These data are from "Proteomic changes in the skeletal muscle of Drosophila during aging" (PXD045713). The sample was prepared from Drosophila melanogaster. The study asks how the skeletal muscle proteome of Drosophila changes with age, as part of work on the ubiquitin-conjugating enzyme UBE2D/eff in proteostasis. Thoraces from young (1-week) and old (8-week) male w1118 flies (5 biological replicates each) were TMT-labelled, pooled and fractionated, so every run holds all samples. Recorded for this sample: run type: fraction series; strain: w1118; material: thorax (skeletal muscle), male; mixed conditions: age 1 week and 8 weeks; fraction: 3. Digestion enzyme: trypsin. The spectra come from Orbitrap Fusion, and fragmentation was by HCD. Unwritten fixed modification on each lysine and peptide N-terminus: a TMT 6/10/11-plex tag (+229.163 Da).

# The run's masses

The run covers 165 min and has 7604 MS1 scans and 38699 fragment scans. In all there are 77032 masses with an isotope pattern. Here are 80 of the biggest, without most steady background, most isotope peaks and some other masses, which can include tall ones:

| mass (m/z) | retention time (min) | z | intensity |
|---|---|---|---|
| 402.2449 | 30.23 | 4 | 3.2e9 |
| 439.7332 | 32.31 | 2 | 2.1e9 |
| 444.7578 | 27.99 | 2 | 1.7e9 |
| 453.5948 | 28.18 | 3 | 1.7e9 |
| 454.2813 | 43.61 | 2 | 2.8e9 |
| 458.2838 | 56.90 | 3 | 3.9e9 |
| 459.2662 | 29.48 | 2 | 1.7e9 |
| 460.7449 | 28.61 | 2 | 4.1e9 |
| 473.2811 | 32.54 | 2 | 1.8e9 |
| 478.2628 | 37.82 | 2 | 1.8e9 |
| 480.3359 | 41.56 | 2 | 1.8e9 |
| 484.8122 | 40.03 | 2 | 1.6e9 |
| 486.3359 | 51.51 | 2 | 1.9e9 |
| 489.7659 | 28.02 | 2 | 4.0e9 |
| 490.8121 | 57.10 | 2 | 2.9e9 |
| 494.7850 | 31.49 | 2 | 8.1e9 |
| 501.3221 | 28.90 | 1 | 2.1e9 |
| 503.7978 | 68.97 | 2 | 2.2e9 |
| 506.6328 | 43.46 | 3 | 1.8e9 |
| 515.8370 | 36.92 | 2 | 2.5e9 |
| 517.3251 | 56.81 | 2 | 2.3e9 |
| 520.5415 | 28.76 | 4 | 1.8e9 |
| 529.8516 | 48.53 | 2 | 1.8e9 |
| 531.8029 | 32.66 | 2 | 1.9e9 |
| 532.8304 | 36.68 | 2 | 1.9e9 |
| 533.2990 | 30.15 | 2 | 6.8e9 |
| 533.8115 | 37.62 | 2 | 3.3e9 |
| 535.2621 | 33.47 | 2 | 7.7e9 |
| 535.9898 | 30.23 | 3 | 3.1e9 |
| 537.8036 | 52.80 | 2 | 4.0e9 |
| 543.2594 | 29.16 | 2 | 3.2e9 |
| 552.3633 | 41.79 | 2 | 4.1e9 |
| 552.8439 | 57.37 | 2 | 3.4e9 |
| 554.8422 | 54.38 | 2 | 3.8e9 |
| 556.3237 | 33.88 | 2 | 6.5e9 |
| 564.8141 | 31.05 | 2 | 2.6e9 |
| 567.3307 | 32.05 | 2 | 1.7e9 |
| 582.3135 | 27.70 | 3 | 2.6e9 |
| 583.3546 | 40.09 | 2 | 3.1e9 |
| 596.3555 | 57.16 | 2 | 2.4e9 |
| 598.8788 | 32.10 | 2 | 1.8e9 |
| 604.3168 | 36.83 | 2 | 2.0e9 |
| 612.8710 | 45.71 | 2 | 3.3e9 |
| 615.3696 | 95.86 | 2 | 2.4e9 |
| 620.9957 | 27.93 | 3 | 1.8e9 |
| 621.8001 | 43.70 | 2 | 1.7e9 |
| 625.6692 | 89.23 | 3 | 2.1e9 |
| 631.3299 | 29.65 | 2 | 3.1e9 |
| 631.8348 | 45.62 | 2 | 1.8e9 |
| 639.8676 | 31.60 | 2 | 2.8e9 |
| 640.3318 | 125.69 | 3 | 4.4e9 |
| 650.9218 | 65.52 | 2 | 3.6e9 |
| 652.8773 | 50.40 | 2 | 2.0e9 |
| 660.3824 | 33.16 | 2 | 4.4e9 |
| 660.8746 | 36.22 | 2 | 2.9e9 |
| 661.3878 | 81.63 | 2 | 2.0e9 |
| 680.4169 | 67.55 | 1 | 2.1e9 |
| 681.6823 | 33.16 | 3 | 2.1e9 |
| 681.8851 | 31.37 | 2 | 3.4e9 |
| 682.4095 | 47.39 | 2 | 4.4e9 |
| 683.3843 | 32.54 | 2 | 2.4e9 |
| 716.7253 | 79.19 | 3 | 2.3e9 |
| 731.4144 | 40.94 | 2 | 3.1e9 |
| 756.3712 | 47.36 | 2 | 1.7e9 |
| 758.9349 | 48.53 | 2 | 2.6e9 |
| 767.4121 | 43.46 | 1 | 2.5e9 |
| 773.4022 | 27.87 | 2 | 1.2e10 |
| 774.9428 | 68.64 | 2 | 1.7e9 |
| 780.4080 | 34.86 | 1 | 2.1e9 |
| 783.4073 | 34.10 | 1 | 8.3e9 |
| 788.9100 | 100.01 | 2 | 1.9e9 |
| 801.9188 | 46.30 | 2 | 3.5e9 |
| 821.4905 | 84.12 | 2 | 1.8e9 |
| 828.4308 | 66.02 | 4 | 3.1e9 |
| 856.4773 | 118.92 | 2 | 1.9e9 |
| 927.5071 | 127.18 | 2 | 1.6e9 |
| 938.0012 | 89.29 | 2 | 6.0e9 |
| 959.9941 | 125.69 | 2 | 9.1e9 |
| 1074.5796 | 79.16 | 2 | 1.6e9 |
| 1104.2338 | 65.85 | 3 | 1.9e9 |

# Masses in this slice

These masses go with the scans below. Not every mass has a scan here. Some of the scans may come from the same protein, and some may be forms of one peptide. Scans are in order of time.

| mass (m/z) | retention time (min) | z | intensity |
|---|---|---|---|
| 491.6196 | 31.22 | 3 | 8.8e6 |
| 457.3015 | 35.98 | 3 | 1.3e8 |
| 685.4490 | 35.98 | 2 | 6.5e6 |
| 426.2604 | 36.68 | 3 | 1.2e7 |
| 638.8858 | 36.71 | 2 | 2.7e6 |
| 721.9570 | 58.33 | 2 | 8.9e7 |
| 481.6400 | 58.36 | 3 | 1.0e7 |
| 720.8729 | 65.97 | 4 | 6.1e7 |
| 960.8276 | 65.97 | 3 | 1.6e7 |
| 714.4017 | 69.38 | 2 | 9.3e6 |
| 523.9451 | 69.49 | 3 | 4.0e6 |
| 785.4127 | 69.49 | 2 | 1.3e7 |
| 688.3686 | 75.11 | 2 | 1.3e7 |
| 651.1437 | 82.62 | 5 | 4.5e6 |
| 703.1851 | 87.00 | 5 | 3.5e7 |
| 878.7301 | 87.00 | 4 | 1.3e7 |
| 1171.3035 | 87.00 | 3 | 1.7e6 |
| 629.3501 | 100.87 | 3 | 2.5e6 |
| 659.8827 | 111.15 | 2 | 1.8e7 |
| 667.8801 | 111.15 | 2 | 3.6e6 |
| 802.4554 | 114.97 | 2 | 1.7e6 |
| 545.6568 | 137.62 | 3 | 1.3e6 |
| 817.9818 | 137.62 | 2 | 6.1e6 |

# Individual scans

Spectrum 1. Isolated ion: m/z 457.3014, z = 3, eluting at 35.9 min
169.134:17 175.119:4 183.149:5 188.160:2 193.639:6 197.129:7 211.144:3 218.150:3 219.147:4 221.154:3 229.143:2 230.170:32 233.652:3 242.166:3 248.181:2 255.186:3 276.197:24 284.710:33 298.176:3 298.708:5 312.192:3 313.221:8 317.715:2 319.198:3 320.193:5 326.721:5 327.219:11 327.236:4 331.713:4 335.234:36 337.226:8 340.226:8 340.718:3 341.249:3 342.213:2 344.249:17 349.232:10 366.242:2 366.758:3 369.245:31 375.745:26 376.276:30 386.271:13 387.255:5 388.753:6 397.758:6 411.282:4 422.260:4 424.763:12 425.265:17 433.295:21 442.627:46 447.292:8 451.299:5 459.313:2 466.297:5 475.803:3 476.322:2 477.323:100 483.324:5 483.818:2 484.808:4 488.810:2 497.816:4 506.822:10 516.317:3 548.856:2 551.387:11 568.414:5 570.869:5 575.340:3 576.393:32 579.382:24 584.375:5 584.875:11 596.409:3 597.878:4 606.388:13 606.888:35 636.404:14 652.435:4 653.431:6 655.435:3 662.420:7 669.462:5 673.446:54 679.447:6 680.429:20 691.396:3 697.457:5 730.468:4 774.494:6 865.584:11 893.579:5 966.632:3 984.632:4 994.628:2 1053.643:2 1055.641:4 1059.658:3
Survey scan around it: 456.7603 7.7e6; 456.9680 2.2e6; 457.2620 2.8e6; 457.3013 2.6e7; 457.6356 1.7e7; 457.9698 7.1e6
Fragment annotation: 477.32 [y2]; 673.45 [y4]; 576.39 [y3]; 230.17 [whole tag]; 376.28 [y1]; 579.38 [b3-NH3]; 680.43 [b4-NH3]; 169.13 [PV-CO internal]; 386.27 [b1]; 865.58 [a6]; 349.23 [b4(2+)]; 340.23 [b4-H2O(2+)]; 447.29 [b6(2+)]; 337.23 [y4(2+)]; 197.13 [PV internal]; 193.64 [b1(2+)]; 679.45 [b4-H2O]; 388.75 [b5-H2O(2+)]; 397.76 [b5(2+)]; 774.49 [y5]; 669.46 [a4]; 697.46 [b4]; 183.15 [PI-CO internal]; 466.30 [b2-NH3]; 568.41 [a3]; 451.30 [p-H2O(3+)]; 893.58 [b6]; 483.32 [b2]; 298.71 [b3(2+)]; 984.63 [y7]; 497.82 [b7(2+)]; 596.41 [b3]; 340.72 [b4-NH3(2+)]; 655.44 [y4-H2O]; 242.17 [b2(2+)]; 233.65 [b2-NH3(2+)]; 966.63 [a7]; 298.18 [TPV internal]; 211.14 [PI internal]; 312.19 [PIT internal]; 459.31 [y2-H2O]; 483.82 [y7-H2O(2+)]; 994.63 [b7]; 488.81 [b7-H2O(2+)]
Ranking:
#1 RPITPVTK | confident
Protein: Alpha-galactosidase (CT24026, Q7K127)

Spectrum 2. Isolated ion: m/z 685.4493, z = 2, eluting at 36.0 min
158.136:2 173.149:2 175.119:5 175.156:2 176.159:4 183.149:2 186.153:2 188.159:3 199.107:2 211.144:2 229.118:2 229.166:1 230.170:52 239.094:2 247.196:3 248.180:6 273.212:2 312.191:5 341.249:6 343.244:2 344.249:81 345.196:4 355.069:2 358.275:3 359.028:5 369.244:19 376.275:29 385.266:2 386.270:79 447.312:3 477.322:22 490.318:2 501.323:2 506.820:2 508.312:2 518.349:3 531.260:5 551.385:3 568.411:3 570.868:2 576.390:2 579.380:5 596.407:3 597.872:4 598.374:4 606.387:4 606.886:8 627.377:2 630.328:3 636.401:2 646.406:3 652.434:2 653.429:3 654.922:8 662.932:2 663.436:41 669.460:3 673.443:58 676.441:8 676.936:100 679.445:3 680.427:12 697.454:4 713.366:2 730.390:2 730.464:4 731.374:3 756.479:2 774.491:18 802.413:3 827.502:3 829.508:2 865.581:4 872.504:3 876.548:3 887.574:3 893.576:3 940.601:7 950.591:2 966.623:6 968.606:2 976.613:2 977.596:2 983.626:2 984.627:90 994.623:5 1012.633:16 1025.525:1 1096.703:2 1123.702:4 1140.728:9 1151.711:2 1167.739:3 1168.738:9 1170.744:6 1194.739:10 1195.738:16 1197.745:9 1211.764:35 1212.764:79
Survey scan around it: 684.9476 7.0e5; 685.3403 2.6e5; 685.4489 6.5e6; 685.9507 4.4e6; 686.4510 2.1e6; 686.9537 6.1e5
The same neutral mass as scan 1, in a different charge state and at about the same time. Recurring here: scan 1's b6, b7, y1, y2, y3, y4, y5 and y7.
Fragment annotation: 676.94 [p-NH3(2+)]; 984.63 [y7]; 386.27 [b1]; 673.44 [y4]; 230.17 [whole tag]; 376.28 [y1]; 477.32 [y2]; 774.49 [y5]; 680.43 [b4-NH3]; 676.44 [p-H2O(2+)]; 966.62 [y7-H2O]; 312.19 [PIT internal]; 994.62 [b7]; 579.38 [b3-NH3]; 865.58 [a6]; 697.45 [b4]; 679.45 [b4-H2O]; 358.28 [a1]; 876.55 [b6-NH3]; 893.58 [b6]; 568.41 [a3]; 887.57 [y6]; 669.46 [a4]; 596.41 [b3]; 211.14 [PI internal]; 199.11 [TP internal]; 576.39 [y3]; 976.61 [b7-H2O]; 756.48 [y5-H2O]; 977.60 [b7-NH3]; 508.31 [PITPV internal]; 183.15 [PI-CO internal]
Ranking:
#1 RPITPVTK | confident
Protein: Alpha-galactosidase (CT24026, Q7K127)

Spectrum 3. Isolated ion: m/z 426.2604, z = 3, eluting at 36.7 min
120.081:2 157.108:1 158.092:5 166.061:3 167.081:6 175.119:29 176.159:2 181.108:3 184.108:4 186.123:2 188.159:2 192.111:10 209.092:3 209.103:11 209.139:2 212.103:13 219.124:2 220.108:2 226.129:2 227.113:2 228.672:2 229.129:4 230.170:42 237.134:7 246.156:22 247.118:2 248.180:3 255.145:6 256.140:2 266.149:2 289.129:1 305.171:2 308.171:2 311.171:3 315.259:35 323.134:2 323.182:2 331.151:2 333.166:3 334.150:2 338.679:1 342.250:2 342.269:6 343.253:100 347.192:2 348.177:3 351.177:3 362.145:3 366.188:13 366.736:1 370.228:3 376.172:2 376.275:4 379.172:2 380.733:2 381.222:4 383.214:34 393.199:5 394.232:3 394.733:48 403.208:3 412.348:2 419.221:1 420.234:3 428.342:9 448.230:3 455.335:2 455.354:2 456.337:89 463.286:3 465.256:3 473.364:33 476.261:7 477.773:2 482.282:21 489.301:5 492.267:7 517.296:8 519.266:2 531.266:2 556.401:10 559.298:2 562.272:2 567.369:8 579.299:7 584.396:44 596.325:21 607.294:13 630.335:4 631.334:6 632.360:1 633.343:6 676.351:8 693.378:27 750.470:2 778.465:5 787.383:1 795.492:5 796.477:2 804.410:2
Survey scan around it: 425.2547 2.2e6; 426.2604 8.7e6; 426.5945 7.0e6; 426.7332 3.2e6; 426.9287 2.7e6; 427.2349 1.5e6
Fragment annotation: 343.25 [b1]; 456.34 [b2]; 584.40 [b3]; 230.17 [whole tag]; 315.26 [a1]; 383.21 [y3]; 175.12 [y1]; 693.38 [y6]; 246.16 [y2]; 482.28 [y4]; 596.33 [y5]; 366.19 [y3-NH3]; 212.10 [PN internal]; 209.10 [HA internal]; 556.40 [a3]; 192.11 [y3(2+)]; 428.34 [a2]; 567.37 [b3-NH3]; 676.35 [y6-NH3]; 237.13 [VH internal]; 579.30 [y5-NH3]; 778.47 [b5-NH3]; 158.09 [y1-NH3]; 795.49 [b5]; 229.13 [y2-NH3]; 184.11 [PN-CO internal]; 311.17 [PNV internal]; 181.11 [HA-CO internal]; 351.18 [NVH internal]; 448.23 [PNVH internal]; 465.26 [y4-NH3]; 804.41 [y7-NH3]; 347.19 [y6(2+)]; 519.27 [PNVHA internal]; 308.17 [VHA internal]; 209.14 [VH-CO internal]; 338.68 [y6-NH3(2+)]; 157.11 [y1-H2O]
Ranking:
#1 ILQPNVHAR | confident
Protein: LD42035p (Dmel\CG5126, Q9VPY7)

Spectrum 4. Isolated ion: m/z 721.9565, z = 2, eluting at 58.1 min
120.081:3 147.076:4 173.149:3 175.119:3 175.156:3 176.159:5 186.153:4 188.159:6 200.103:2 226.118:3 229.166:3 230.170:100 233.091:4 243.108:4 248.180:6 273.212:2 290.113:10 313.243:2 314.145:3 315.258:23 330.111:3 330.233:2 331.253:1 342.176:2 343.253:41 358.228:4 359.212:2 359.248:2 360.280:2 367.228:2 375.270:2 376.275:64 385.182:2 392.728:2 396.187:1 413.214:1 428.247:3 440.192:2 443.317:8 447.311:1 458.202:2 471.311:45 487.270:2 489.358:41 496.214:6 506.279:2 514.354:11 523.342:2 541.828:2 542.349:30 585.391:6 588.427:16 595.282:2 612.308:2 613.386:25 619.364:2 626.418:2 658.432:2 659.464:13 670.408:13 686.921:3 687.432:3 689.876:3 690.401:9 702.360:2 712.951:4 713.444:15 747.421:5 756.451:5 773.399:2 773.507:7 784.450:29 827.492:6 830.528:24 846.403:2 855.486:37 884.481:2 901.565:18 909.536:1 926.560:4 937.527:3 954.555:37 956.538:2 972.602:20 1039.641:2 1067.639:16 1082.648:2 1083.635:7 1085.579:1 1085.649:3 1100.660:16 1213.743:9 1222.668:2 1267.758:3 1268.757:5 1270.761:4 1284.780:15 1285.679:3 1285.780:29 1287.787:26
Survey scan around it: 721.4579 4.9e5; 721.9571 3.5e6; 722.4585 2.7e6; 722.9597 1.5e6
Fragment annotation: 230.17 [whole tag]; 376.28 [y1]; 471.31 [b2]; 343.25 [b1]; 489.36 [y2]; 855.49 [b7]; 954.56 [b8]; 542.35 [b3]; 784.45 [b6]; 613.39 [b4]; 830.53 [y6]; 315.26 [a1]; 972.60 [y8]; 901.57 [y7]; 1067.64 [b9]; 588.43 [y3]; 1100.66 [y9]; 713.44 [p-NH3(2+)]; 670.41 [b5]; 659.46 [y4]; 514.35 [a3]; 443.32 [a2]; 773.51 [y5]; 1083.64 [y9-NH3]; 827.49 [a7]; 585.39 [a4]; 756.45 [a6]; 926.56 [a8]; 712.95 [p-H2O(2+)]; 243.11 [AGN internal]; 937.53 [b8-NH3]; 314.15 [AAGN internal]; 342.18 [GNAV internal]; 200.10 [QA internal]; 359.25 [y1-NH3]; 1039.64 [a9]
Ranking:
#1 LQAAGNAVIK | confident
Protein: Rhea, isoform B (rhea, Q9VSL8)

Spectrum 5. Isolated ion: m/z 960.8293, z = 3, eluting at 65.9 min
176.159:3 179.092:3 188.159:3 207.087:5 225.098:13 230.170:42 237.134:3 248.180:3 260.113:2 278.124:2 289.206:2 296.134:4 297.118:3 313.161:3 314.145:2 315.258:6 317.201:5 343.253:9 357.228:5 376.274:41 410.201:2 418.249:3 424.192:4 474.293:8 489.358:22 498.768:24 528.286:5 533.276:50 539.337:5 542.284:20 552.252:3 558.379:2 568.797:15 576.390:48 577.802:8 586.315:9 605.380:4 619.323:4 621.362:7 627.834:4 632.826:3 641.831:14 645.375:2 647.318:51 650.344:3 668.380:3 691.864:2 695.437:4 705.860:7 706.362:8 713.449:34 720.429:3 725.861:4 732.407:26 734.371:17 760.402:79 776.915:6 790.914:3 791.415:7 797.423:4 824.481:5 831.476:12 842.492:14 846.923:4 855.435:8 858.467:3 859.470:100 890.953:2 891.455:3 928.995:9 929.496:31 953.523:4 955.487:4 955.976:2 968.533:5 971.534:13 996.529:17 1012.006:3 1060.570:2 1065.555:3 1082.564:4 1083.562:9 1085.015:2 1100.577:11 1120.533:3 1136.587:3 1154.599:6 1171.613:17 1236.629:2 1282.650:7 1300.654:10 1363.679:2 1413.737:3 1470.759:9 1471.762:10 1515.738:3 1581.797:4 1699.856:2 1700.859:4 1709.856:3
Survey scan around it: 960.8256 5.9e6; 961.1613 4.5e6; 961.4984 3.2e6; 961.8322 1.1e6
Fragment annotation: 859.47 [b6]; 760.40 [b5]; 647.32 [b4]; 533.28 [b3]; 576.39 [y3]; 230.17 [whole tag]; 376.27 [y1]; 713.45 [y4]; 732.41 [a5]; 498.77 [b7(2+)]; 489.36 [y2]; 542.28 [b8(2+)]; 1171.61 [y8]; 996.53 [b7]; 734.37 [b12(2+)]; 568.80 [b9-H2O(2+)]; 641.83 [b10(2+)]; 842.49 [y5]; 971.53 [y6]; 225.10 [HS internal]; 831.48 [a6]; 1100.58 [y7]; 1300.65 [y9]; 1471.76 [y11 13C]; 1083.56 [b8]; 586.32 [y8(2+)]; 1470.76 [y11]; 706.36 [b11(2+) 13C]; 577.80 [b9(2+)]; 855.44 [b14(2+)]; 1282.65 [b10]; 705.86 [b11(2+)]; 1154.60 [b9]; 968.53 [a7]; 317.20 [b1]; 357.23 [y4(2+)]; 207.09 [HS-H2O internal]; 824.48 [y5-H2O]; 424.19 [HSAQ internal]; 296.13 [HSA internal]; 846.92 [b14-NH3(2+)]; 725.86 [b12-NH3(2+)]; 953.52 [y6-H2O]; 695.44 [y4-H2O]; 1082.56 [y7-H2O]; 1581.80 [y12-NH3]; 619.32 [a4]; 1709.86 [b14]; 790.91 [b13(2+)]; 418.25 [b2]; 1413.74 [y10]; 1065.56 [b8-H2O]; 632.83 [b10-H2O(2+)]; 891.46 [b15(2+) 13C]; 237.13 [VH internal]; 1136.59 [b9-H2O]; 558.38 [y3-H2O]; 890.95 [b15(2+)]; 289.21 [a1]; 314.15 [QQG internal]; 278.12 [HSA-H2O internal]
Ranking:
#1 STDNLVHSAQQGLEAEEEHSLK | confident
Protein: Rhea, isoform B (rhea, Q9VSL8)

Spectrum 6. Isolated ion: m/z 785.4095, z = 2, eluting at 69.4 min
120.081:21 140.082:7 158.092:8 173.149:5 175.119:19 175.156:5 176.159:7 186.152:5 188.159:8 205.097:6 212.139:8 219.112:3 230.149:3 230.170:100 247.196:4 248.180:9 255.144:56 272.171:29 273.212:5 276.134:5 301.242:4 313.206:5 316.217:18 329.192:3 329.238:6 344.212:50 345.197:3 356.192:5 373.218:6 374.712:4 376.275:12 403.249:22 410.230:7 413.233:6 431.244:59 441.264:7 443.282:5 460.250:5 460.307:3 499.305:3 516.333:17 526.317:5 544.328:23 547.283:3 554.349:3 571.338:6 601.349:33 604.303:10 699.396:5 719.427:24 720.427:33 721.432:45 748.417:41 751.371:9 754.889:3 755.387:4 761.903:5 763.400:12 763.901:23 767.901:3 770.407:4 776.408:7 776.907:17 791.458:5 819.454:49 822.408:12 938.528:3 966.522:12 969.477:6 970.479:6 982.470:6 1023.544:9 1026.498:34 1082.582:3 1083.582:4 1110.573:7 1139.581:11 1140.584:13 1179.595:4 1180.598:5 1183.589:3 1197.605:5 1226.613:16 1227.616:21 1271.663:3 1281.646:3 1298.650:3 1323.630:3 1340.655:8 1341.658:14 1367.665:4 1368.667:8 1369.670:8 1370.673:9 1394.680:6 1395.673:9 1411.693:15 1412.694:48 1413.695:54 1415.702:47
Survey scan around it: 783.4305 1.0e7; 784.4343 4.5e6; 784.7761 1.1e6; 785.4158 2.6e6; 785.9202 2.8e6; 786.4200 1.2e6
Fragment annotation: 230.17 [whole tag]; 431.24 [b2]; 255.14 [y2-NH3]; 344.21 [b1]; 819.45 [b6]; 748.42 [b5]; 1026.50 [y10]; 601.35 [b4]; 720.43 [a5]; 272.17 [y2]; 544.33 [b3]; 403.25 [a2]; 120.08 [imm(F)]; 1227.62 [y12 13C]; 175.12 [y1]; 316.22 [a1]; 776.91 [p-NH3(2+)]; 516.33 [a3]; 1226.61 [y12]; 1140.58 [y11 13C]; 966.52 [b7]; 822.41 [y8]; 1139.58 [y11]; 604.30 [y6]; 751.37 [y7]; 1023.54 [b8]; 158.09 [y1-NH3]; 1110.57 [b9]; 776.41 [p-H2O(2+)]; 373.22 [y3]; 970.48 [y9 13C]; 413.23 [b2-H2O]; 969.48 [y9]; 205.10 [GF internal]; 791.46 [a6]; 460.25 [y4]; 356.19 [y3-NH3]; 1180.60 [b10-H2O 13C]; 1197.61 [b10]; 276.13 [GFA internal]; 526.32 [b3-H2O]; 1179.60 [b10-H2O]; 1083.58 [a9 13C]; 938.53 [a7]; 547.28 [y5]; 1082.58 [a9]; 1298.65 [b11]; 219.11 [FA internal]
Ranking:
#1 NSIGFAFGSSTPR | fairly confident
Protein: Ensconsin, isoform F (ens, A8JNK1)

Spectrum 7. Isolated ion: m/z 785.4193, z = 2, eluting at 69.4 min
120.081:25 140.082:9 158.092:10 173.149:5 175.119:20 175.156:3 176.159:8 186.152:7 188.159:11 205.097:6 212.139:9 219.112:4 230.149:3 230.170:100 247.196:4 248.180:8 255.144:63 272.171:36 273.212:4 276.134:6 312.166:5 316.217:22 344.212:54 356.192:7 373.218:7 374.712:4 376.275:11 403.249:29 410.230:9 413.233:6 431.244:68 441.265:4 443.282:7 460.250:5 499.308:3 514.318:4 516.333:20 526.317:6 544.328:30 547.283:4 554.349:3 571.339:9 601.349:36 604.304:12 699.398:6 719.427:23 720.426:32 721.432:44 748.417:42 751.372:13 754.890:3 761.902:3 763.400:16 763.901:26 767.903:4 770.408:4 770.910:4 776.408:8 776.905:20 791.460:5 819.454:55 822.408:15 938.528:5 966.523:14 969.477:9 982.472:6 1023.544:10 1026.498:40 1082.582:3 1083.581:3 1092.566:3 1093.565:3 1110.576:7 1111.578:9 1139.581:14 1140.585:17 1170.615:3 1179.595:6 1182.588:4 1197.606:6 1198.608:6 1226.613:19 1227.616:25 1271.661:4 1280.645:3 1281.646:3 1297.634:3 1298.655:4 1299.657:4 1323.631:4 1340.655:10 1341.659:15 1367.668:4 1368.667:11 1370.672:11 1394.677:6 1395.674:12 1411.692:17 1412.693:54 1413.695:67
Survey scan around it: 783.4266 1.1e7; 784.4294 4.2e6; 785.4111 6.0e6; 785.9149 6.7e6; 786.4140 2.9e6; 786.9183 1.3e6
The same precursor as scan 6 and at about the same time. Recurring here: scan 6's y5, y6, y7, y8, y9, y10, y11 and y12.
Fragment annotation: 230.17 [whole tag]; 431.24 [b2]; 255.14 [y2-NH3]; 819.45 [b6]; 344.21 [b1]; 748.42 [b5]; 1026.50 [y10]; 601.35 [b4]; 272.17 [y2]; 720.43 [a5]; 544.33 [b3]; 403.25 [a2]; 1227.62 [y12 13C]; 120.08 [imm(F)]; 316.22 [a1]; 776.91 [p-NH3(2+)]; 175.12 [y1]; 516.33 [a3]; 1226.61 [y12]; 1140.59 [y11 13C]; 822.41 [y8]; 966.52 [b7]; 1139.58 [y11]; 751.37 [y7]; 604.30 [y6]; 1023.54 [b8]; 158.09 [y1-NH3]; 969.48 [y9]; 1111.58 [b9 13C]; 776.41 [p-H2O(2+)]; 1110.58 [b9]; 356.19 [y3-NH3]; 373.22 [y3]; 1179.60 [b10-H2O]; 1198.61 [b10 13C]; 276.13 [GFA internal]; 526.32 [b3-H2O]; 413.23 [b2-H2O]; 1197.61 [b10]; 205.10 [GF internal]; 460.25 [y4]; 791.46 [a6]; 938.53 [a7]; 547.28 [y5]; 1299.66 [b11 13C]; 1298.66 [b11]; 219.11 [FA internal]; 1093.57 [b9-H2O 13C]; 1281.65 [b11-H2O 13C]; 1092.57 [b9-H2O]; 1083.58 [a9 13C]; 1082.58 [a9]; 1280.65 [b11-H2O]
Ranking:
#1 NSIGFAFGSSTPR | fairly confident
Protein: Ensconsin, isoform F (ens, A8JNK1)

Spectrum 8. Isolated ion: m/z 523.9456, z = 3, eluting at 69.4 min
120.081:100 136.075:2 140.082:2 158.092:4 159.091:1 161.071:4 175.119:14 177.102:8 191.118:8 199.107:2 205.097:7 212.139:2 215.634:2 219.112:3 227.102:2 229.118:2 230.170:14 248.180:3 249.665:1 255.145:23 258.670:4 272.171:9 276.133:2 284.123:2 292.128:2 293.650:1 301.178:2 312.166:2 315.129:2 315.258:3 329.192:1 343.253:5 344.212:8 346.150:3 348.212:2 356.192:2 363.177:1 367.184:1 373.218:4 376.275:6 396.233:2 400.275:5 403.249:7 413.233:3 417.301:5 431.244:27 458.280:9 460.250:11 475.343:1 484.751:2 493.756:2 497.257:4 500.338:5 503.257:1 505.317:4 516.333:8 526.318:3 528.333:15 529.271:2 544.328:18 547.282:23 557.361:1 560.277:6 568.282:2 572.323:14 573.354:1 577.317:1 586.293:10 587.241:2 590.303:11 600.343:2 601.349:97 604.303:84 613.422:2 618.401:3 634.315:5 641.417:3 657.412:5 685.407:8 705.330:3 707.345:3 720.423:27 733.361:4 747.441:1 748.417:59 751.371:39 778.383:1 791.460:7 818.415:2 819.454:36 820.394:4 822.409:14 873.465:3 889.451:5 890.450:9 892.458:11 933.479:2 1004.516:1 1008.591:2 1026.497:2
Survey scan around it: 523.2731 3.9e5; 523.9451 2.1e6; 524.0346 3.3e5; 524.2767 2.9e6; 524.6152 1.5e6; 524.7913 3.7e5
The same neutral mass as scan 7, in a different charge state and at about the same time. Recurring here: scan 7's y2, y3, y4, y5, y6, y7, y8 and y10.
Fragment annotation: 120.08 [imm(F)]; 601.35 [b4]; 604.30 [y6]; 748.42 [b5]; 751.37 [y7]; 819.45 [b6]; 431.24 [b2]; 720.42 [a5]; 255.15 [y2-NH3]; 547.28 [y5]; 544.33 [b3]; 175.12 [y1]; 230.17 [whole tag]; 822.41 [y8]; 460.25 [y4]; 586.29 [y6-H2O]; 272.17 [y2]; 191.12 [FA-CO internal]; 344.21 [b1]; 516.33 [a3]; 177.10 [GF-CO internal]; 205.10 [GF internal]; 791.46 [a6]; 403.25 [a2]; 373.22 [y3]; 158.09 [y1-NH3]; 733.36 [y7-H2O]; 219.11 [FA internal]; 526.32 [b3-H2O]; 413.23 [b2-H2O]; 199.11 [TP internal]; 292.13 [FGS internal]; 356.19 [y3-NH3]; 1026.50 [y10]; 276.13 [GFA internal]; 529.27 [y5-H2O]; 367.18 [y7-H2O(2+)]; 573.35 [a4]; 293.65 [y6-H2O(2+)]
Ranking:
#1 NSIGFAFGSSTPR | confident
Protein: Ensconsin, isoform F (ens, A8JNK1)

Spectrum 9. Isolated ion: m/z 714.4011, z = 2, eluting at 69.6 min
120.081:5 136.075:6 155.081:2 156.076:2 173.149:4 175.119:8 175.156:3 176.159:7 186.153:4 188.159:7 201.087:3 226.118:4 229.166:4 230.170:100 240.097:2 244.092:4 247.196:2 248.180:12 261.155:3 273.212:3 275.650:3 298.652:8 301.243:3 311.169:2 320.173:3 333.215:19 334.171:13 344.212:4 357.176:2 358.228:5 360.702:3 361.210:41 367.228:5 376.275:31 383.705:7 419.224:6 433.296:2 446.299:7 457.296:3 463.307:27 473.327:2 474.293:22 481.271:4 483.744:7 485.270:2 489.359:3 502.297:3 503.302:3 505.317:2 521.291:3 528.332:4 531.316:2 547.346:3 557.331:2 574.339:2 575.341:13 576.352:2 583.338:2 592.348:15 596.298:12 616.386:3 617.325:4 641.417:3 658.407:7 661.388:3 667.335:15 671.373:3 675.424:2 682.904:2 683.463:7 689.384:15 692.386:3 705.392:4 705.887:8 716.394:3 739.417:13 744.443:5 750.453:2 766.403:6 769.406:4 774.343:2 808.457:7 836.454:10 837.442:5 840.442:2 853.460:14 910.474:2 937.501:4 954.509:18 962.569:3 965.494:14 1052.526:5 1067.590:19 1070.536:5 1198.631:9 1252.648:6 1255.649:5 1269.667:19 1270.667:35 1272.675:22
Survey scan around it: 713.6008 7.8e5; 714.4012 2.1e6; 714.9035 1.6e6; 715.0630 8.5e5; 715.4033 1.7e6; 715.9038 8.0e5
Fragment annotation: 230.17 [whole tag]; 361.21 [b1]; 376.28 [y1]; 463.31 [y2]; 474.29 [b2]; 1067.59 [y7]; 333.22 [a1]; 954.51 [y6]; 689.38 [b4]; 592.35 [y3]; 965.49 [b6]; 853.46 [y5]; 739.42 [y4]; 575.34 [b3]; 836.45 [b5]; 705.89 [p-NH3(2+)]; 446.30 [a2]; 808.46 [a5]; 120.08 [imm(F)]; 1052.53 [b7]; 705.39 [p-H2O(2+)]; 937.50 [a6]; 547.35 [a3]; 661.39 [a4]; 671.37 [b4-H2O]; 574.34 [y3-H2O]; 557.33 [b3-H2O]
Ranking:
#1 MLTNFESK | confident
Protein: Coatomer subunit alpha (alphaCOP, O77285)

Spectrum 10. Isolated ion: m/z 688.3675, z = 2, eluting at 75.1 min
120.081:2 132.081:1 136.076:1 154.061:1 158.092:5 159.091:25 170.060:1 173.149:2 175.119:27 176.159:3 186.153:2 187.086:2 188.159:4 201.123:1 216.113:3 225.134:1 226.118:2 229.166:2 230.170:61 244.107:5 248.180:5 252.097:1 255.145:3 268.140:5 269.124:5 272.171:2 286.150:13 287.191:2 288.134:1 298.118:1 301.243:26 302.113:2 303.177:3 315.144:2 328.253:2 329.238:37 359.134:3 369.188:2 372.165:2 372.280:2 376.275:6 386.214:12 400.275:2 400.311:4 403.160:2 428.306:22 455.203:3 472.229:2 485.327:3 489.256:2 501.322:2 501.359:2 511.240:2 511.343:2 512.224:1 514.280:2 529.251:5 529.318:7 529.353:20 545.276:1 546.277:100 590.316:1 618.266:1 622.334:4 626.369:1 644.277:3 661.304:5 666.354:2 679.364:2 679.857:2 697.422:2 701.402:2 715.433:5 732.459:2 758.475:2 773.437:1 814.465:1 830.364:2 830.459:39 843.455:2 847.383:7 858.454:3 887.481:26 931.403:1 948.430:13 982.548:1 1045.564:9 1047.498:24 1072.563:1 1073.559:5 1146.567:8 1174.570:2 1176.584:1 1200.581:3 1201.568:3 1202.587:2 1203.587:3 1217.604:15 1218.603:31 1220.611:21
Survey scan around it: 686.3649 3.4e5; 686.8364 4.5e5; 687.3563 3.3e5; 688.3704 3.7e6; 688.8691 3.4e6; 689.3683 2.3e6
Fragment annotation: 546.28 [y4]; 230.17 [whole tag]; 830.46 [b5]; 329.24 [b1]; 175.12 [y1]; 887.48 [b6]; 301.24 [a1]; 159.09 [imm(W)]; 1047.50 [y8]; 428.31 [b2]; 529.35 [b3]; 948.43 [y7]; 286.15 [y2-NH3]; 1045.56 [a7]; 847.38 [y6]; 1073.56 [b7]; 661.30 [y5]; 529.25 [y4-NH3]; 244.11 [GW internal]; 715.43 [b4]; 158.09 [y1-NH3]; 400.31 [a2]; 359.13 [WDG internal]; 216.11 [GW-CO internal]; 303.18 [y2]; 644.28 [y5-NH3]; 511.34 [b3-H2O]; 679.86 [p-NH3(2+)]; 403.16 [TWD internal]; 472.23 [y3-NH3]; 697.42 [b4-H2O]; 679.36 [p-H2O(2+)]; 372.17 [GWQ internal]; 489.26 [y3]; 501.36 [a3]; 315.14 [WQ internal]; 302.11 [WD internal]; 830.36 [y6-NH3]; 201.12 [VT internal]; 288.13 [TW internal]; 931.40 [y7-NH3]
Ranking:
#1 VVTWDGWQR | confident
Protein: NADPH:adrenodoxin oxidoreductase, mitochondrial (dare, Q8IGW0)

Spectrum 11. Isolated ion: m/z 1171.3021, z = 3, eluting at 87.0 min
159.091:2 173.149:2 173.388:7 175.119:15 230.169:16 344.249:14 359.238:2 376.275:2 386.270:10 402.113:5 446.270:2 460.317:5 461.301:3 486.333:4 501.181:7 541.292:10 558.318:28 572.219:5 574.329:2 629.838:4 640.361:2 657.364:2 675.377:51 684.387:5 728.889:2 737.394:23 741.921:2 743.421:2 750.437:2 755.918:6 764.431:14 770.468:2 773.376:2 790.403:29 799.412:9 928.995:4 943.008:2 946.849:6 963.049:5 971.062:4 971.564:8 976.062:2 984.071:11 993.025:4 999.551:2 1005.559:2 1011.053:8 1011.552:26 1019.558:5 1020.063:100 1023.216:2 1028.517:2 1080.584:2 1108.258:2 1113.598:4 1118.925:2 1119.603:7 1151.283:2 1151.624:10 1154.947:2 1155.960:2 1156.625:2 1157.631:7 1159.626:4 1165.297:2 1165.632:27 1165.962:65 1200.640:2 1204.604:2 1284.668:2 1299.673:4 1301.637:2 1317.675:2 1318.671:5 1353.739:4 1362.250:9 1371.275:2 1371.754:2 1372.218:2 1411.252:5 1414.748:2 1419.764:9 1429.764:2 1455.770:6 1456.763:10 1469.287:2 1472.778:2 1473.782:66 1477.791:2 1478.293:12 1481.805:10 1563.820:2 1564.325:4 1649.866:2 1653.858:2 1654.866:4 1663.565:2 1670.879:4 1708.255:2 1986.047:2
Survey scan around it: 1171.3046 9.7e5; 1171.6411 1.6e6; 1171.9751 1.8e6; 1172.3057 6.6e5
Fragment annotation: 1020.06 [b17(2+)]; 1473.78 [y11]; 1165.96 [p-NH3(3+) 13C]; 675.38 [y6]; 790.40 [y7]; 558.32 [b3]; 1165.63 [p-NH3(3+)]; 1011.55 [b17-NH3(2+)]; 737.39 [y11(2+)]; 230.17 [whole tag]; 175.12 [y1]; 764.43 [b12(2+)]; 1456.76 [y11-NH3]; 541.29 [b3-NH3]; 386.27 [b1]; 799.41 [PNKDD internal]; 1011.05 [b17-H2O(2+)]; 1455.77 [y11-H2O]; 755.92 [b12-NH3(2+)]; 684.39 [DPNK internal]; 1564.33 [y27(2+) 13C]; 1353.74 [b11-H2O]; 993.03 [y16(2+)]; 629.84 [b10(2+)]; 446.27 [y4]; 574.33 [y5]; 640.36 [b4-NH3]; 1477.79 [y25(2+)]; 773.38 [y7-NH3]; 770.47 [b5]; 159.09 [imm(W)]; 1563.82 [y27(2+)]; 1469.29 [y25-NH3(2+)]; 1371.75 [b11]; 359.24 [y3]; 1165.30 [p-H2O(3+)]; 657.36 [y6-H2O]
Ranking:
#1 RGDVLSAWSGIRPLVSDPNKDDTQSLAR | fairly confident
Protein: Glycerol-3-phosphate dehydrogenase (Gpo1, Q7K569)

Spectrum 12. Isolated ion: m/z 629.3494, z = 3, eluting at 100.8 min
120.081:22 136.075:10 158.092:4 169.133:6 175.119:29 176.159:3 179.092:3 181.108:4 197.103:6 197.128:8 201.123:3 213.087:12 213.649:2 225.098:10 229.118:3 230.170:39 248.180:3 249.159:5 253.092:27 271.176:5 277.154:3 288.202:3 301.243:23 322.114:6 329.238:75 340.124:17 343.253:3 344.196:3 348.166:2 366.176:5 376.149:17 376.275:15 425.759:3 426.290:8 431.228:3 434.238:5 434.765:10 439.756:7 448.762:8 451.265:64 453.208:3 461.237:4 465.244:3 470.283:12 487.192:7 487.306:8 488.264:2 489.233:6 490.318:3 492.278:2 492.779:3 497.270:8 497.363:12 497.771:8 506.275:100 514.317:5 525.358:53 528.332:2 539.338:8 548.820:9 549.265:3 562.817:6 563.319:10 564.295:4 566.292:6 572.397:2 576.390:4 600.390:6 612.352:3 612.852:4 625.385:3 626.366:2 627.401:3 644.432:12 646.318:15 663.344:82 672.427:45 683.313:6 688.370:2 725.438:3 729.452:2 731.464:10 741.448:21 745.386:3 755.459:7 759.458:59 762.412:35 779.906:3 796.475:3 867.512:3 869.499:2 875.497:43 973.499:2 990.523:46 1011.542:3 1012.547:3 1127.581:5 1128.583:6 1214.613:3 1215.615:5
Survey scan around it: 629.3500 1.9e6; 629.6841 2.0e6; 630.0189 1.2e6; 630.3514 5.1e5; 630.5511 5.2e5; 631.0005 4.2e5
Fragment annotation: 506.28 [b7(2+)]; 663.34 [y5]; 329.24 [b1]; 451.27 [y3]; 759.46 [b5]; 525.36 [b3]; 990.52 [y8]; 672.43 [b4]; 875.50 [y7]; 230.17 [whole tag]; 762.41 [y6]; 175.12 [y1]; 253.09 [HD internal]; 301.24 [a1]; 120.08 [imm(F)]; 741.45 [b5-H2O]; 340.12 [SHD internal]; 376.15 [PDY internal]; 646.32 [y5-NH3]; 213.09 [PD internal]; 497.36 [a3]; 644.43 [a4]; 731.46 [a5]; 225.10 [SH internal]; 136.08 [imm(Y)]; 497.77 [b7-H2O(2+) 13C]; 197.13 [PV internal]; 448.76 [b6(2+)]; 497.27 [b7-H2O(2+)]; 426.29 [b2]; 439.76 [b6-H2O(2+)]; 487.19 [FSHD internal]; 683.31 [PVFSHD internal]; 566.29 [y4]; 197.10 [SH-CO internal]; 169.13 [PV-CO internal]; 562.82 [b8(2+)]; 489.23 [PDYL internal]; 1128.58 [y9 13C]; 322.11 [SHD-H2O internal]; 271.18 [y2-NH3]; 249.16 [YL-CO internal]; 434.24 [y3-NH3]; 366.18 [HDI internal]; 1215.62 [y10 13C]; 1127.58 [y9]; 158.09 [y1-NH3]; 564.30 [y9(2+)]; 612.85 [b9(2+) 13C]; 229.12 [DI internal]; 549.27 [y4-NH3]; 1214.61 [y10]; 344.20 [PVF internal]; 201.12 [DI-CO internal]; 431.23 [PVFS internal]; 288.20 [y2]; 277.15 [YL internal]; 465.24 [HDIV internal]; 1012.55 [b7 13C]; 612.35 [b9(2+)]; 453.21 [SHDI internal]; 745.39 [y6-NH3]; 1011.54 [b7]; 973.50 [y8-NH3]
Ranking:
#1 VPVFSHDIVPDYLR | confident
Protein: Mediator of RNA polymerase II transcription subunit 8 (MED8, A1ZBT5)

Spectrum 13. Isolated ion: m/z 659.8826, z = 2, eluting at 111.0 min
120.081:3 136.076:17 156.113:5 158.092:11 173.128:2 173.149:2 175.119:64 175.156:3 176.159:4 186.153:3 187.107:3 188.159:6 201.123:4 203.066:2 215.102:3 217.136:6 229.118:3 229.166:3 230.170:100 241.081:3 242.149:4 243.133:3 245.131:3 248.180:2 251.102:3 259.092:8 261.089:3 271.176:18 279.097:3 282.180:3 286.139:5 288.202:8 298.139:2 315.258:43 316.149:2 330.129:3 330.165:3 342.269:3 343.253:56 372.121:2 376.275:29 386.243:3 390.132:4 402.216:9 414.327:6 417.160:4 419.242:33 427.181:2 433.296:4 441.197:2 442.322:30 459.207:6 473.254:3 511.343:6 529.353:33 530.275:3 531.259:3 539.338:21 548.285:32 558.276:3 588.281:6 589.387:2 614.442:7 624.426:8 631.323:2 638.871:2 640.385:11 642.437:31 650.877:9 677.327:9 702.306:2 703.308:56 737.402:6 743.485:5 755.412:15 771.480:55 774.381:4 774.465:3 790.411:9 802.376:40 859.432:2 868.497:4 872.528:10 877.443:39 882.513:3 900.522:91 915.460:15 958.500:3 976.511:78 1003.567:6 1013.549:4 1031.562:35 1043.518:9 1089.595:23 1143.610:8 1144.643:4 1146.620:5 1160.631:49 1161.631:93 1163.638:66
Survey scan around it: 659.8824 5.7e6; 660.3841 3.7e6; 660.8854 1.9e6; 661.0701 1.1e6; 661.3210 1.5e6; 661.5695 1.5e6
Fragment annotation: 230.17 [whole tag]; 900.52 [b6]; 976.51 [y8]; 175.12 [y1]; 343.25 [b1]; 771.48 [b5]; 315.26 [a1]; 877.44 [y7]; 1031.56 [b7]; 529.35 [b3]; 419.24 [y3]; 548.29 [y4]; 642.44 [b4]; 442.32 [b2]; 271.18 [y2-NH3]; 158.09 [y1-NH3]; 872.53 [a6]; 650.88 [p-H2O(2+)]; 677.33 [y5]; 402.22 [y3-NH3]; 790.41 [y6]; 624.43 [b4-H2O]; 259.09 [EE internal]; 288.20 [y2]; 614.44 [a4]; 511.34 [b3-H2O]; 459.21 [SIEE internal]; 217.14 [ML-CO internal]; 414.33 [a2]; 1003.57 [a7]; 743.49 [a5]; 1013.55 [b7-H2O]; 390.13 [EEM internal]; 201.12 [SI internal]; 1144.64 [b8]; 187.11 [VS internal]; 958.50 [y8-H2O]; 531.26 [y4-NH3]; 245.13 [ML internal]; 241.08 [EE-H2O internal]; 882.51 [b6-H2O]; 530.28 [y4-H2O]; 261.09 [EM internal]; 243.13 [IE internal]; 330.17 [y5-H2O(2+)]; 372.12 [EEM-H2O internal]; 859.43 [y7-H2O]; 173.13 [SI-CO internal]
Ranking:
#1 IVSIEEMLR | confident
Protein: NADPH:adrenodoxin oxidoreductase, mitochondrial (dare, Q8IGW0)

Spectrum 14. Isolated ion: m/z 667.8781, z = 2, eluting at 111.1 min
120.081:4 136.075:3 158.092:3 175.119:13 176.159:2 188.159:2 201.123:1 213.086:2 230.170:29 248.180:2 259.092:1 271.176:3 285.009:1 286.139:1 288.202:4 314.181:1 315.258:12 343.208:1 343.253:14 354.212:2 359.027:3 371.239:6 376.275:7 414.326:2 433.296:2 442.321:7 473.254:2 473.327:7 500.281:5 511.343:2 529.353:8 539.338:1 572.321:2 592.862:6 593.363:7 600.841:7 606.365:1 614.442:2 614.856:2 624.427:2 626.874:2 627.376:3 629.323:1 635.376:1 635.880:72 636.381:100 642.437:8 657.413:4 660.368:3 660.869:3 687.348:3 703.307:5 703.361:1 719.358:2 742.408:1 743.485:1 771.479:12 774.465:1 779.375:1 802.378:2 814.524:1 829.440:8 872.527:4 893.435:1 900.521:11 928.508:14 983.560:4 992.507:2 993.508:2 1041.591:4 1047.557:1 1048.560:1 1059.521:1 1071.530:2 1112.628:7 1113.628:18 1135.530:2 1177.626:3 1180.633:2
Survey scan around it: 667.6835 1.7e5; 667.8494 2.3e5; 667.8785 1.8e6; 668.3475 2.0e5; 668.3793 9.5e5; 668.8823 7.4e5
Against scan 13, this peptide measures about 15.99 Da heavier. The peaks in common include that scan's b1, b2, b3, b4, b5, b6, y1 and y2. Shifted by that mass: scan 13's b7 to 1047.56, y7 to 893.44, y8 to 992.51.
Fragment annotation: 636.38 [p-CH4SO(2+) 13C]; 635.88 [p-CH4SO(2+)]; 230.17 [whole tag]; 928.51 [y8-CH4SO]; 343.25 [b1]; 175.12 [y1]; 771.48 [b5]; 315.26 [a1]; 900.52 [b6]; 642.44 [b4]; 529.35 [b3]; 829.44 [y7-CH4SO]; 442.32 [b2]; 371.24 [y3-CH4SO]; 500.28 [y4-CH4SO]; 983.56 [b7-CH4SO]; 872.53 [a6]; 288.20 [y2]; 271.18 [y2-NH3]; 158.09 [y1-NH3]; 614.44 [a4]; 624.43 [b4-H2O]; 993.51 [y8 13C]; 414.33 [a2]; 511.34 [b3-H2O]; 992.51 [y8]; 742.41 [y6-CH4SO]; 743.49 [a5]; 629.32 [y5-CH4SO]; 893.44 [y7]; 1048.56 [b7 13C]; 1047.56 [b7]
Ranking:
#1 IVSIEEM[Oxidation]LR | confident
Protein: NADPH:adrenodoxin oxidoreductase, mitochondrial (dare, Q8IGW0)

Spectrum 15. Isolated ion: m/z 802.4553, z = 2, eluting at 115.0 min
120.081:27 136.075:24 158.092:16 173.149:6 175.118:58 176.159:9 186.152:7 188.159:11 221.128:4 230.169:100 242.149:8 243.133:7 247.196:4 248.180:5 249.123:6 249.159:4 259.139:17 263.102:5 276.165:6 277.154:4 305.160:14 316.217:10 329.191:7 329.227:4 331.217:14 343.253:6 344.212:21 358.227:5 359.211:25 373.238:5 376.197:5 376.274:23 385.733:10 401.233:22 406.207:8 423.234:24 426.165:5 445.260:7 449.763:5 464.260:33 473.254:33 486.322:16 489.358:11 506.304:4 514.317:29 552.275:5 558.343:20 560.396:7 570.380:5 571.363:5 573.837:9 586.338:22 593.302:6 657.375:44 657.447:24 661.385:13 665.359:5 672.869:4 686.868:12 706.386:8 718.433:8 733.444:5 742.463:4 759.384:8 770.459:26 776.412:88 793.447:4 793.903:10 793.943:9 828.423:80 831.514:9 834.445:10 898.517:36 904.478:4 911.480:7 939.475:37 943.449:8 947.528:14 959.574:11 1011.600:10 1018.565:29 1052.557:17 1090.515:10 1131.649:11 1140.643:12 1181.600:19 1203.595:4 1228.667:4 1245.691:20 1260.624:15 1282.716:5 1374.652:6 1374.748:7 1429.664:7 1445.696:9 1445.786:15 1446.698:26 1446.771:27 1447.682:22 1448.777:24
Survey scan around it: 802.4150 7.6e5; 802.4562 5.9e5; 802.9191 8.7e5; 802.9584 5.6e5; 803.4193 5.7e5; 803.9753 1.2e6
Fragment annotation: 230.17 [whole tag]; 175.12 [y1]; 657.38 [b4]; 898.52 [b6]; 464.26 [y4]; 473.25 [b2]; 1018.57 [y9]; 120.08 [imm(F)]; 770.46 [b5]; 359.21 [b1]; 586.34 [b3]; 1245.69 [y11]; 558.34 [a3]; 158.09 [y1-NH3]; 331.22 [a1]; 947.53 [y8]; 305.16 [y2-NH3]; 1140.64 [b8]; 1131.65 [y10]; 1011.60 [b7]; 834.45 [y7]; 793.94 [p-NH3(2+)]; 706.39 [y6]; 445.26 [a2]; 593.30 [y5]; 376.20 [y3-NH3]; 1282.72 [b10]; 1228.67 [y11-NH3]; 793.45 [p-H2O(2+)]; 742.46 [a5]
Ranking:
#1 ENIALQLEAAFR | confident
Protein: ATP synthase subunit b, mitochondrial (ATPsynB, Q94516)
Probable second peptide in the scan: NGLFDYLEFTR (2+, m/z 802.42): 276.17 [y2]; 401.23 [b2]; 423.23 [y3]; 514.32 [b3]; 552.28 [y4]; 661.39 [b4]; 665.36 [y5]; 776.41 [b5]; 828.42 [y6]; 939.48 [b6]; 943.45 [y7]; 1052.56 [b7]; 1090.52 [y8]; 1181.60 [b8]; 1203.60 [y9]; 1260.62 [y10]

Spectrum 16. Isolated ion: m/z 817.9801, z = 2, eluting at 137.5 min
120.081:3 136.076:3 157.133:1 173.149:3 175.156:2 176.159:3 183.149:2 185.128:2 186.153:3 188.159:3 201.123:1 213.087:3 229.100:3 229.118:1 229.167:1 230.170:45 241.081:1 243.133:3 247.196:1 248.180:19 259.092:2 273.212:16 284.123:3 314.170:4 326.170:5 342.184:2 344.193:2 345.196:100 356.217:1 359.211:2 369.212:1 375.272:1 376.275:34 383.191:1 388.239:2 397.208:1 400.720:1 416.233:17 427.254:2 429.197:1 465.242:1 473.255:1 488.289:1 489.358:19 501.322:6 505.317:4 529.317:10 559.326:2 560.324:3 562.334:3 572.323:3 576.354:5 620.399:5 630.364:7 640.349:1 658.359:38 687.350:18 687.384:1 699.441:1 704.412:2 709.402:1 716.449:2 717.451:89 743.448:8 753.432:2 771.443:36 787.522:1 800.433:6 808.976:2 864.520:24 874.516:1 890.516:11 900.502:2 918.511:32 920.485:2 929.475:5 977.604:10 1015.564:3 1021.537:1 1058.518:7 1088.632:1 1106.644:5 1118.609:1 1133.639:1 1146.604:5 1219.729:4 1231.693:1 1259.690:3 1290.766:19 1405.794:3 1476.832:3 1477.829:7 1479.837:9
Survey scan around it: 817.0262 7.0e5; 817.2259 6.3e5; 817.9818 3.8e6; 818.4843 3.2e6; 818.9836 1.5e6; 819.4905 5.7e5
Fragment annotation: 345.20 [b1]; 717.45 [y4]; 230.17 [whole tag]; 658.36 [b4]; 771.44 [b5]; 376.28 [y1]; 918.51 [b6]; 864.52 [y5]; 489.36 [y2]; 1290.77 [y9]; 416.23 [b2]; 890.52 [a6]; 977.60 [y6]; 529.32 [b3]; 743.45 [a5]; 630.36 [a4]; 501.32 [a3]; 1106.64 [y7]; 620.40 [y3]; 1146.60 [b8]; 314.17 [ALE internal]; 1219.73 [y8]; 229.10 [PM internal]; 243.13 [LE internal]; 1015.56 [b7]; 120.08 [imm(F)]; 1259.69 [b9]; 185.13 [AL internal]; 342.18 [PML internal]; 427.25 [ALEL internal]; 900.50 [b6-H2O]; 753.43 [b5-H2O]; 388.24 [a2]; 808.98 [p-H2O(2+)]; 640.35 [b4-H2O]; 157.13 [AL-CO internal]; 1088.63 [y7-H2O]; 356.22 [LEL internal]; 1118.61 [a8]; 699.44 [y4-H2O]; 1231.69 [a9]
Ranking:
#1 DALELFPMLK | confident
Protein: Glycerol-3-phosphate dehydrogenase (Gpo1, Q7K569)

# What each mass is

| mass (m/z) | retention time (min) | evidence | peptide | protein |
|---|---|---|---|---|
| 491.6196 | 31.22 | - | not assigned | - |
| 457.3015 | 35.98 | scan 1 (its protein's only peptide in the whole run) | RPITPVTK | Alpha-galactosidase (Q7K127) (rests on one peptide) |
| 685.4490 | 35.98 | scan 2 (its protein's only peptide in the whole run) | RPITPVTK | Alpha-galactosidase (Q7K127) (rests on one peptide) |
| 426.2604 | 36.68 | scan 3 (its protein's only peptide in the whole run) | ILQPNVHAR | LD42035p (Q9VPY7) (rests on one peptide) |
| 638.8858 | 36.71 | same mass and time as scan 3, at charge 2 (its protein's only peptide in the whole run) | ILQPNVHAR | LD42035p (Q9VPY7) (rests on one peptide) |
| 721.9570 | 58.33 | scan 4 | LQAAGNAVIK | rhea |
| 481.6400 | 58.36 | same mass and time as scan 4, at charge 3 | LQAAGNAVIK | rhea |
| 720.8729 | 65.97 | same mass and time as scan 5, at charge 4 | STDNLVHSAQQGLEAEEEHSLK | rhea |
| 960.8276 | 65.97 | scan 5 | STDNLVHSAQQGLEAEEEHSLK | rhea |
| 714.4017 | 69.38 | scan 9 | MLTNFESK | alphaCOP |
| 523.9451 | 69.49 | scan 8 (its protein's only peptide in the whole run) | NSIGFAFGSSTPR | ens (rests on one peptide) |
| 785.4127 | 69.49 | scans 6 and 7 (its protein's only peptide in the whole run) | NSIGFAFGSSTPR | ens (rests on one peptide) |
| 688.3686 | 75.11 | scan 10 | VVTWDGWQR | dare |
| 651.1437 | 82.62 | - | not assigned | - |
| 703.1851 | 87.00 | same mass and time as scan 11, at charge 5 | RGDVLSAWSGIRPLVSDPNKDDTQSLAR | Gpo1 |
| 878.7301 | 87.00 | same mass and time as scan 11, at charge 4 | RGDVLSAWSGIRPLVSDPNKDDTQSLAR | Gpo1 |
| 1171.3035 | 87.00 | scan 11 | RGDVLSAWSGIRPLVSDPNKDDTQSLAR | Gpo1 |
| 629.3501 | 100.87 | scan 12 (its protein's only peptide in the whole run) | VPVFSHDIVPDYLR | MED8 (rests on one peptide) |
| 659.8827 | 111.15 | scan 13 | IVSIEEMLR | dare |
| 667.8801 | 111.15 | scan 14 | IVSIEEM[Oxidation]LR | dare |
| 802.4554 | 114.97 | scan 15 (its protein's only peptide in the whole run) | ENIALQLEAAFR | ATPsynB (rests on one peptide) |
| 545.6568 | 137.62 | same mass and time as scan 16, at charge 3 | DALELFPMLK | Gpo1 |
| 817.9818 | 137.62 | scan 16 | DALELFPMLK | Gpo1 |

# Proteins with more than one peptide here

- Scans 4 and 5: 2 peptides of Rhea, isoform B (rhea, Q9VSL8). These scans cover residues 2463-2494 of its 2836 residues.
- Scans 10, 13 and 14: 2 peptides of NADPH:adrenodoxin oxidoreductase, mitochondrial (dare, Q8IGW0). These scans cover residues 427-435 and 454-462 of its 466 residues.
- Scans 11 and 16: 2 peptides of Glycerol-3-phosphate dehydrogenase (Gpo1, Q7K569). These scans cover residues 193-202 and 384-411 of its 724 residues.